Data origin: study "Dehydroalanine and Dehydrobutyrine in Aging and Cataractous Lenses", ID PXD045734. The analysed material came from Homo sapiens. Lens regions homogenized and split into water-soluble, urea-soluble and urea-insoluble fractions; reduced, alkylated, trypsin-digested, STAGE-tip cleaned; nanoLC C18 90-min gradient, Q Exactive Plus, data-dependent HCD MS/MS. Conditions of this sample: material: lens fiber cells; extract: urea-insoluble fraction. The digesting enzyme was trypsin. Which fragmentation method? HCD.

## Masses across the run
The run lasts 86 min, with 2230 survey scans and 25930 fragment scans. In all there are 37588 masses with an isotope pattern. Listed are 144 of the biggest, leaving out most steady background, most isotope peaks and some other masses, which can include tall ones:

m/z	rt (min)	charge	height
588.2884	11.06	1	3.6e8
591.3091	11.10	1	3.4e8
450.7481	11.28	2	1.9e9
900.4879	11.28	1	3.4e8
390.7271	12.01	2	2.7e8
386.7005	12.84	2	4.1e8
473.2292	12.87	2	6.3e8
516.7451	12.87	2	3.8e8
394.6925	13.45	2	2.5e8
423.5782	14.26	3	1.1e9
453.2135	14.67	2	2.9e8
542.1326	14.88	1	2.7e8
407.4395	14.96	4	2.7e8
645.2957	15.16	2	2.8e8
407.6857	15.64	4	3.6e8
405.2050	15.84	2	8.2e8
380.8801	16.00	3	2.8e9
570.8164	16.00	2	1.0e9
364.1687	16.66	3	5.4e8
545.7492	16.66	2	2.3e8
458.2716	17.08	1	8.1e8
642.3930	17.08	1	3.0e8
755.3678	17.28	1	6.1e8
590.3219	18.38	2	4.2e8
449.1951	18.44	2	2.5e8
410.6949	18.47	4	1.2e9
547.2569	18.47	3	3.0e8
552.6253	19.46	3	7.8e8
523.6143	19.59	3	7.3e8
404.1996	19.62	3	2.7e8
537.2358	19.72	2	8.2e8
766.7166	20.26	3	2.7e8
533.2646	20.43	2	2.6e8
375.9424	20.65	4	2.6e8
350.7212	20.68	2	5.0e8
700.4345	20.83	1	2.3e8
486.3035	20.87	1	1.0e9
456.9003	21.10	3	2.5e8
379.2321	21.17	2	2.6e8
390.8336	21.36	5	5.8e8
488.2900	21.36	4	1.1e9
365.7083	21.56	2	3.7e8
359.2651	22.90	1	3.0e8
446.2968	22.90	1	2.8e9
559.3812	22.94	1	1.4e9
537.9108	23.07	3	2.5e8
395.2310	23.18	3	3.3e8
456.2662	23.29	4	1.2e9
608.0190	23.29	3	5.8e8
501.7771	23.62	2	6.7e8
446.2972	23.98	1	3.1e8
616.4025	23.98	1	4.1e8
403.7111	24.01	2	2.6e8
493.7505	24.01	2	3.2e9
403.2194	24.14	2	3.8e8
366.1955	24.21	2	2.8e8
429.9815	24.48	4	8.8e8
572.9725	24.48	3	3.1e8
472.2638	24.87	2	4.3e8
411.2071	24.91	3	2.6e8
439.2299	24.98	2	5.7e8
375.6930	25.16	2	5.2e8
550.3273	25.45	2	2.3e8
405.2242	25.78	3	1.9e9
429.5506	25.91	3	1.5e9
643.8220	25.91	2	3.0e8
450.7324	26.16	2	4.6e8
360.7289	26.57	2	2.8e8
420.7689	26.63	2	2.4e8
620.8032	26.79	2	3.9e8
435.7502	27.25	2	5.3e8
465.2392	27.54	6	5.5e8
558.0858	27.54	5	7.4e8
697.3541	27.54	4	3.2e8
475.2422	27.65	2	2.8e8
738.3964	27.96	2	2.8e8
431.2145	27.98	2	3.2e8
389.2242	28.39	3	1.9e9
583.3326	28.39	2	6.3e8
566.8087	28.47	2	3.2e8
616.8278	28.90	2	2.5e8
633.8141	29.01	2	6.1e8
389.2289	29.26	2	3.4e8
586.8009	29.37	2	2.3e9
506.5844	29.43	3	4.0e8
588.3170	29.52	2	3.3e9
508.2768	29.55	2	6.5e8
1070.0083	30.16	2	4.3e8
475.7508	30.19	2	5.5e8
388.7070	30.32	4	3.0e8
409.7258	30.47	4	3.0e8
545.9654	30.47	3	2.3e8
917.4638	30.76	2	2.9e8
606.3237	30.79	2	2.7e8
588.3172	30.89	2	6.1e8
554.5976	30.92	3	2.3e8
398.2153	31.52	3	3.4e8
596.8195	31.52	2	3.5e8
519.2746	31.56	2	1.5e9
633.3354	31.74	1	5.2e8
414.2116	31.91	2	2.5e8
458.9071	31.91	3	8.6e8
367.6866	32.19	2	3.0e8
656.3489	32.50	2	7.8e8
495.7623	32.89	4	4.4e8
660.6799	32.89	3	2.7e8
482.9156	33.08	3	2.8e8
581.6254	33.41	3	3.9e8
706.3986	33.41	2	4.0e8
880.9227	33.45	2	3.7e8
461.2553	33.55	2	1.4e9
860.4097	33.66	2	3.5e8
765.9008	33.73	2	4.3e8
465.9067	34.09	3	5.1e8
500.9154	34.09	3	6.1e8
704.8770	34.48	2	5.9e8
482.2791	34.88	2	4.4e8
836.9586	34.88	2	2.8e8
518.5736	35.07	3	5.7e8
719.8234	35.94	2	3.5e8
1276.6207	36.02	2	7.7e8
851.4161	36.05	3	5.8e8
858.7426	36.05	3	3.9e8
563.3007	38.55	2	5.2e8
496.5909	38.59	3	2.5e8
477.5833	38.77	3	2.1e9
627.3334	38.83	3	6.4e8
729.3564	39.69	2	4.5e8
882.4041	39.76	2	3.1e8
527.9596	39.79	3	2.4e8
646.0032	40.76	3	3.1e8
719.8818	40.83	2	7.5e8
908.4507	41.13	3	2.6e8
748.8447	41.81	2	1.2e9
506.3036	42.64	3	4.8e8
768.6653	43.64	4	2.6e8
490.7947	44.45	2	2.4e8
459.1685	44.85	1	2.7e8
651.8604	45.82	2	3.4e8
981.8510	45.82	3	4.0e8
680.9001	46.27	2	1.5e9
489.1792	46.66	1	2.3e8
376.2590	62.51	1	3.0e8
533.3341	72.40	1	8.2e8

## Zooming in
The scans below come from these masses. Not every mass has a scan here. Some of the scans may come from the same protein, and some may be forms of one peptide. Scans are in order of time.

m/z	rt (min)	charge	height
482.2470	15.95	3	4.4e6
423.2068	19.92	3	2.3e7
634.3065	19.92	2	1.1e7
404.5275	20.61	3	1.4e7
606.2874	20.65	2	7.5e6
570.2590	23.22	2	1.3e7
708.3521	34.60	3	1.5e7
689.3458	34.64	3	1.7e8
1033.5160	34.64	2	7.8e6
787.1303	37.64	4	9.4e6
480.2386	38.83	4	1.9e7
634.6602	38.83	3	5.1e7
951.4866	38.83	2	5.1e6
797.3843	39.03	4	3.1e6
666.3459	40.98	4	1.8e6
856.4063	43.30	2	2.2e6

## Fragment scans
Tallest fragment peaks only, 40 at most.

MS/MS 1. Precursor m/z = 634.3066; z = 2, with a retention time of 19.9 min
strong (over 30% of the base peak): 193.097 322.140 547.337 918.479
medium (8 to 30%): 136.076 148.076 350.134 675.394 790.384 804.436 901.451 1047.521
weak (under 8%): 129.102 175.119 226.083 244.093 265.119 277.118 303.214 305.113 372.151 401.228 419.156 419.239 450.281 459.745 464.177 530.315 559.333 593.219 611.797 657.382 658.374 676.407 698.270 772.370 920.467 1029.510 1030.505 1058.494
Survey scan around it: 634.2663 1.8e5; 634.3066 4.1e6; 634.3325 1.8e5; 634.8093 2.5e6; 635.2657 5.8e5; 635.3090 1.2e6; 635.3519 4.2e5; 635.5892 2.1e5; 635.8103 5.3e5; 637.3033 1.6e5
Match: [Carbamidomethyl]-YENEQPFRK
How sure: highly likely
Source protein: Phakinin (BFSP2, Q13515)
What each peak is:
129.10 y1-H2O
136.08 imm Y
193.10 a1
226.08 EN-H2O internal
244.09 EN internal
303.21 y2
322.14 a2
350.13 b2
372.15 NEQ internal
401.23 PFR internal
450.28 y3
459.75 y7++
464.18 b3
547.34 y4
593.22 b4
675.39 y5
804.44 y6
901.45 y7-NH3
918.48 y7
1029.51 y8-H2O
1030.51 y8-NH3
1047.52 y8

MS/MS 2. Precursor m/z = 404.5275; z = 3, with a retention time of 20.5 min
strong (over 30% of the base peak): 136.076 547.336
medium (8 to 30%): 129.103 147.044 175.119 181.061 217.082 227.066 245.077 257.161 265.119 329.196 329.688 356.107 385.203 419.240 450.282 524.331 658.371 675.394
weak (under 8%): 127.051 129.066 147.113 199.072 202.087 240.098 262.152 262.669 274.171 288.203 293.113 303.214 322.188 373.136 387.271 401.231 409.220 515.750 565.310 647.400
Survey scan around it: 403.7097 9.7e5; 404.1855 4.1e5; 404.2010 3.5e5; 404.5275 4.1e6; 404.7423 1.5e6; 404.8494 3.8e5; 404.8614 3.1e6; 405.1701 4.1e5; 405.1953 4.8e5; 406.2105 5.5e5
Compared with scan 1, the neutral mass is about 56.04 Da lighter. Recurring here: scan 1's y2, y3, y4 and y5.
Match: YEN[Deamidated]EQPFRK
How sure: highly likely
Source protein: Phakinin (BFSP2, Q13515)
What each peak is:
129.10 y1-H2O
136.08 imm Y
147.11 y1
217.08 EN[Deamidated]-CO internal
227.07 EN[Deamidated]-H2O internal
245.08 EN[Deamidated] internal
265.12 a2
274.17 y4++
293.11 b2
303.21 y2
329.69 y5-NH3++
373.14 N[Deamidated]EQ internal
401.23 PFR internal
450.28 y3
515.75 y8-H2O++
547.34 y4
658.37 y5-NH3
675.39 y5

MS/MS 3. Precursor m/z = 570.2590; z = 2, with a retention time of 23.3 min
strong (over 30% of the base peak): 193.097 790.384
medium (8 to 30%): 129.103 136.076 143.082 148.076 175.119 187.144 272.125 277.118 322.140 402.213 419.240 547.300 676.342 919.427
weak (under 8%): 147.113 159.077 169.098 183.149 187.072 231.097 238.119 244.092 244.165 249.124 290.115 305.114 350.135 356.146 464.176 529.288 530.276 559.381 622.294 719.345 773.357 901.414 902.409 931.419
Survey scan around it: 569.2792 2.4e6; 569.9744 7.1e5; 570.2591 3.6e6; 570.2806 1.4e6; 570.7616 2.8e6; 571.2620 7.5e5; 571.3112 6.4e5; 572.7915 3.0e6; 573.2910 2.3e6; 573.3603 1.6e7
Against scan 1, this peptide measures about 128.10 Da lighter. Recurring here: scan 1's b2 and b3. Moved by the same mass: scan 1's y2 to 175.12 (y1 here), y4 to 419.24 (y3 here), y5 to 547.30 (y4 here), y6 to 676.34 (y5 here), y7 to 790.38 (y6 here).
Match: [Carbamidomethyl]-YENEQPFR
How sure: highly likely
Source protein: Phakinin (BFSP2, Q13515)
What each peak is:
136.08 imm Y
175.12 y1
193.10 a1
244.09 EN internal
322.14 a2
350.14 b2
402.21 y3-NH3
419.24 y3
464.18 b3
529.29 y4-H2O
530.28 y4-NH3
547.30 y4
676.34 y5
773.36 y6-NH3
790.38 y6
901.41 y7-H2O
919.43 y7

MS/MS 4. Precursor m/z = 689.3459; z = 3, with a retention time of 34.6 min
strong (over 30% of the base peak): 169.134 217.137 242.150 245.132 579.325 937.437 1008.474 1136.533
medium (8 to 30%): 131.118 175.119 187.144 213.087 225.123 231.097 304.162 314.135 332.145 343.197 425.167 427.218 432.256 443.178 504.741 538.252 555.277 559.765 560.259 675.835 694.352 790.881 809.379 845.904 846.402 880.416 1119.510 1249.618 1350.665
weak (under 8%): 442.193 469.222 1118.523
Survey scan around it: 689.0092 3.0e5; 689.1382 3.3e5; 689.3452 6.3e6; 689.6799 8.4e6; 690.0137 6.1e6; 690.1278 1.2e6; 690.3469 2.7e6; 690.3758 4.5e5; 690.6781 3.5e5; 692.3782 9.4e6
Match: LMLQTETIQAGADDFKER
How sure: almost certain
Source protein: Phakinin (BFSP2, Q13515)
What each peak is:
175.12 y1
213.09 TE-H2O internal
217.14 a2
231.10 TE internal
242.15 LQ internal
245.13 b2
304.16 y2
314.14 TET-H2O internal
332.15 TET internal
343.20 LQT internal
432.26 y3
469.22 y8++
504.74 y9++
559.77 y10-H2O++
560.26 y10-NH3++
579.33 y4
675.84 y12++
694.35 y5
790.88 y14++
809.38 y6
845.90 y15-H2O++
846.40 y15-NH3++
880.42 y7
937.44 y8
1008.47 y9
1118.52 y10-H2O
1119.51 y10-NH3
1136.53 y10
1249.62 y11
1350.67 y12

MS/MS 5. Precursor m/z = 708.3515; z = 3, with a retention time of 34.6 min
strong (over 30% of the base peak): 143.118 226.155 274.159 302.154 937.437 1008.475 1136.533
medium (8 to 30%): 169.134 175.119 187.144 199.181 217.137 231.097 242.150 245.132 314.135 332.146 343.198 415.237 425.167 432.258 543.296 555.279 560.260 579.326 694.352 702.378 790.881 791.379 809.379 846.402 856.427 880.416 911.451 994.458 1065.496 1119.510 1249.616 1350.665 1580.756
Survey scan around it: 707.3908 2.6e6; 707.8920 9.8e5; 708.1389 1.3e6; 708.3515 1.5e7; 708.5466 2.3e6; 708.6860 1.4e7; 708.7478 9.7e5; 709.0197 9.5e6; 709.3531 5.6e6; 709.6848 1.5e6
Compared with scan 4, the neutral mass is about 57.02 Da heavier. Shared peaks include that scan's y6, y7, y8, y9, y10, y11, y12 and y14++. Moved by the same mass: that scan's b2 to 302.15.
Match: [Carbamidomethyl]-LMLQTETIQAGADDFKER
How sure: more likely than not
Source protein: Phakinin (BFSP2, Q13515), if the peptide is right
What each peak is:
143.12 a1
175.12 y1
217.14 ML-CO internal
231.10 TE internal
242.15 LQ internal
245.13 ML internal
274.16 a2
302.15 b2
314.14 TET-H2O internal
332.15 TET internal
343.20 LQT internal
415.24 b3
432.26 y3
543.30 b4
560.26 y10-NH3++
579.33 y4
694.35 y5
790.88 y14++
791.38 y14++ isotope
809.38 y6
846.40 y15-NH3++
856.43 b7-H2O
880.42 y7
911.45 y16++
937.44 y8
1008.48 y9
1119.51 y10-NH3
1136.53 y10
1249.62 y11
1350.67 y12
1580.76 y14

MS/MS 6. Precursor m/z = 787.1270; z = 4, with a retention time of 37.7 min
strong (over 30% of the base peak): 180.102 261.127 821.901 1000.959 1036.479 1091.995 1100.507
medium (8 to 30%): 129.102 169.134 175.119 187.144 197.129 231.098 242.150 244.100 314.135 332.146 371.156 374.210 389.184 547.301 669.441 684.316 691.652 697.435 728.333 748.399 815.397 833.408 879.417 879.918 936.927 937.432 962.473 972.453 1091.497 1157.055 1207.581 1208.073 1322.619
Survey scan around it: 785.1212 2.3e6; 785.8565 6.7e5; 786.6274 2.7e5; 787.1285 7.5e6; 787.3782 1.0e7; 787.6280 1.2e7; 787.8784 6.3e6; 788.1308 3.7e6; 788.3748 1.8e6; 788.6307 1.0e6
Match: LM[Oxidation]LQTETIQAGADDFKERYENEQPFR
How sure: almost certain
Source protein: Phakinin (BFSP2, Q13515)
What each peak is:
175.12 y1
197.13 b2-CH4SO
231.10 TE internal
242.15 LQ internal
261.13 b2
314.14 TET-H2O internal
332.15 TET internal
374.21 b3
389.18 M[Oxidation]LQ internal
547.30 y4
684.32 y10++
815.40 b7-H2O
821.90 y12++
833.41 b7
879.42 y13++
879.92 y13++ isotope
936.93 y14++
937.43 y14++ isotope
962.47 y24+++
972.45 y15++
1000.96 y16++
1036.48 y17++
1091.50 y18-H2O++
1092.00 y18-NH3++
1100.51 y18++
1157.06 y19++
1207.58 y20++
1208.07 y20++ isotope
1322.62 y22++

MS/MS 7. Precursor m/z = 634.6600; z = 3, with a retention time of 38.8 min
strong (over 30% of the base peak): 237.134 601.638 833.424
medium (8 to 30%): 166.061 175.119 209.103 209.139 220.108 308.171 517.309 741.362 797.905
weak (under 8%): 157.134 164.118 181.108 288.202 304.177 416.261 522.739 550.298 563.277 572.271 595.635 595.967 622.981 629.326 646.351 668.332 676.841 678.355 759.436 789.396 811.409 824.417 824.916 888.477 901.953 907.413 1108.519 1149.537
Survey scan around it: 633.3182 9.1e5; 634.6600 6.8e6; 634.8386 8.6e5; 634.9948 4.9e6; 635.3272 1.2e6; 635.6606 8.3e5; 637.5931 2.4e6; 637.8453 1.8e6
Match: none found

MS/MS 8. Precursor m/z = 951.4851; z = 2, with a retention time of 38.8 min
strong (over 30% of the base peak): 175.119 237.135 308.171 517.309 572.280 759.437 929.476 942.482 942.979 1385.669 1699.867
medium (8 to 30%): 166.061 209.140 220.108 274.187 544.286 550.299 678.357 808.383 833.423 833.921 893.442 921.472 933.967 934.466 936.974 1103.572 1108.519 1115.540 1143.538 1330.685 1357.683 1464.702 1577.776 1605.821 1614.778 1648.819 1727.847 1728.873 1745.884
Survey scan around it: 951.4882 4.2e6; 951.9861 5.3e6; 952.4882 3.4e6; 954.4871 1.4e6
Match: VHALEQVSQELETQLR with a sodium ion in place of a proton (+21.982 Da) (unlocalised)
How sure: highly likely
Source protein: Phakinin (BFSP2, Q13515)
What each peak is:
175.12 y1
209.14 a2
237.14 b2
308.17 b3
517.31 y4
544.29 a5
572.28 b5
759.44 y6
833.42 y14++
833.92 y14++ isotope
893.44 y15-NH3++
942.48 parent-H2O++
942.98 parent-NH3++
1103.57 y9
1115.54 a10
1143.54 b10
1330.69 y11
1385.67 b12
1464.70 y12-NH3
1577.78 y13-NH3
1614.78 b14
1648.82 y14-NH3
1699.87 a15
1727.85 b15

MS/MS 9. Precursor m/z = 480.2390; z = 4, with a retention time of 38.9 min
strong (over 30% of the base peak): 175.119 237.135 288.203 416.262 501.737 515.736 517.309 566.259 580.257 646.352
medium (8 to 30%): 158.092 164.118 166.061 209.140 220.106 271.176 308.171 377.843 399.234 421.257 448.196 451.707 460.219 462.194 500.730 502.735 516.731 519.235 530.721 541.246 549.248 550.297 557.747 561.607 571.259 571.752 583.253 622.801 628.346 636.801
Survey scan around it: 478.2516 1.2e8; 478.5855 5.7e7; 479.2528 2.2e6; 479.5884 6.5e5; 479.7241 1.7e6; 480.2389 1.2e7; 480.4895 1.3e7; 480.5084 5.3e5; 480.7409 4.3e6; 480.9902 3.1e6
Match: unassigned

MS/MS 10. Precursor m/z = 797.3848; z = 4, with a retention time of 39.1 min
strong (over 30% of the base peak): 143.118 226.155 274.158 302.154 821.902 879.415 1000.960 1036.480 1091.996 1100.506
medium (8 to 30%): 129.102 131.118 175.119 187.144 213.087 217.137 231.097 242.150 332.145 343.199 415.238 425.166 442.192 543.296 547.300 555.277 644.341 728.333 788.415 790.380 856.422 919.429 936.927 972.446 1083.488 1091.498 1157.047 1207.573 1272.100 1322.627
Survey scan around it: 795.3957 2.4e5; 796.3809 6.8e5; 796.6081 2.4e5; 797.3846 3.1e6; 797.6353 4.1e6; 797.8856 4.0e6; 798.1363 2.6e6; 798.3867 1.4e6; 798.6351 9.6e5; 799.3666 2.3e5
Compared with scan 6, this peptide measures about 41.03 Da heavier. Recurring here: scan 6's y14++, y15++, y16++, y17++, y18++, y19++, y20++ and y22++. Moved by the same mass: scan 6's b2 to 302.15, b3 to 415.24.
Match: [Carbamidomethyl]-LMLQTETIQAGADDFKERYENEQPFR
How sure: more likely than not
Source protein: Phakinin (BFSP2, Q13515), if the peptide is right
What each peak is:
143.12 a1
175.12 y1
213.09 TE-H2O internal
231.10 TE internal
242.15 LQ internal
302.15 b2
332.15 TET internal
343.20 LQT internal
415.24 b3
543.30 b4
547.30 y4
644.34 b5
790.38 y6
821.90 y12++
856.42 b7-H2O
879.42 y13++
919.43 y7
936.93 y14++
972.45 y15++
1000.96 y16++
1036.48 y17++
1091.50 y18-H2O++
1092.00 y18-NH3++
1100.51 y18++
1157.05 y19++
1207.57 y20++
1272.10 y21++
1322.63 y22++

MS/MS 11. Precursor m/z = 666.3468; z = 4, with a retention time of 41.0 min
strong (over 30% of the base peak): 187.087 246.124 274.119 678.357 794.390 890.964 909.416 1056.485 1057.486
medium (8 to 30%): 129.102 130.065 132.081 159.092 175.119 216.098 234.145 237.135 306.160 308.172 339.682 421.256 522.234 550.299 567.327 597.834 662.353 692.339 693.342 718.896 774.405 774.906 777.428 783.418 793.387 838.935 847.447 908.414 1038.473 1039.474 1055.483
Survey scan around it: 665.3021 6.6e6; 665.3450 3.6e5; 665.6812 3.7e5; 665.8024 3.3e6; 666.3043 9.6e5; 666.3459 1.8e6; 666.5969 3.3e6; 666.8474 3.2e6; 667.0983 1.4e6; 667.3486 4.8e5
Match: no confident match

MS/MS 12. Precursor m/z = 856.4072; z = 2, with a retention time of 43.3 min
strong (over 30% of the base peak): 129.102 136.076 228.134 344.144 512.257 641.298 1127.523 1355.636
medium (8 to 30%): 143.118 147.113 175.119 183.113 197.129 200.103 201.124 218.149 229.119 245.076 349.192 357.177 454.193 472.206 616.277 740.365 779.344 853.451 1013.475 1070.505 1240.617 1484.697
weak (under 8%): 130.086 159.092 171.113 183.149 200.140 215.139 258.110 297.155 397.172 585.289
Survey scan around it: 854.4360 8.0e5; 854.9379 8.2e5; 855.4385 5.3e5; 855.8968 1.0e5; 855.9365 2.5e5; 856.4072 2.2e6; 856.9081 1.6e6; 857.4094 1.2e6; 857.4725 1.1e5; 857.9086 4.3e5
Match: GAVEDLGGC[Carbamidomethyl]LVEYMAK
How sure: almost certain
Source protein: Phakinin (BFSP2, Q13515)
What each peak is:
129.10 y1-H2O
130.09 y1-NH3
136.08 imm Y
143.12 AV-CO internal
147.11 y1
171.11 AV internal
200.14 a3
201.12 y2-NH3
218.15 y2
228.13 b3
229.12 VE internal
245.08 ED internal
344.14 VED internal
349.19 y3
357.18 b4
454.19 b5-H2O
472.21 b5
512.26 y4
585.29 b6
641.30 y5
740.37 y6
853.45 y7
1013.48 y8
1070.51 y9
1127.52 y10
1240.62 y11
1355.64 y12

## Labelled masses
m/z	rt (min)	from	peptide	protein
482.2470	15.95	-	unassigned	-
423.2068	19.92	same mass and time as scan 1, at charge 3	[Carbamidomethyl]-YENEQPFRK	BFSP2
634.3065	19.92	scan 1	[Carbamidomethyl]-YENEQPFRK	BFSP2
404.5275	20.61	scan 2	YEN[Deamidated]EQPFRK	BFSP2
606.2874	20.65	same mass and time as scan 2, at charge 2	YEN[Deamidated]EQPFRK	BFSP2
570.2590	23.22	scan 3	[Carbamidomethyl]-YENEQPFR	BFSP2
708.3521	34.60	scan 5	[Carbamidomethyl]-LMLQTETIQAGADDFKER (uncertain)	BFSP2, if the peptide is right
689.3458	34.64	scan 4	LMLQTETIQAGADDFKER	BFSP2
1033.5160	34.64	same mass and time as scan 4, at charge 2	LMLQTETIQAGADDFKER	BFSP2
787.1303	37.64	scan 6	LM[Oxidation]LQTETIQAGADDFKERYENEQPFR	BFSP2
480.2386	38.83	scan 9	unassigned	-
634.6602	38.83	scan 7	unassigned	-
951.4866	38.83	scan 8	VHALEQVSQELETQLR with a sodium ion in place of a proton (+21.982 Da); the site is not settled	BFSP2
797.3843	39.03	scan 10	[Carbamidomethyl]-LMLQTETIQAGADDFKERYENEQPFR (uncertain)	BFSP2, if the peptide is right
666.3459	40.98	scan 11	unassigned	-
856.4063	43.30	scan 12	GAVEDLGGC[Carbamidomethyl]LVEYMAK	BFSP2

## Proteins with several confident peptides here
- Scans 1, 2, 3, 4, 6, 8 and 12: 6 peptides of Phakinin (BFSP2, Q13515). These scans cover residues 106-137 and 174-200 of its 415 residues. Scans 5 and 10 may belong here too.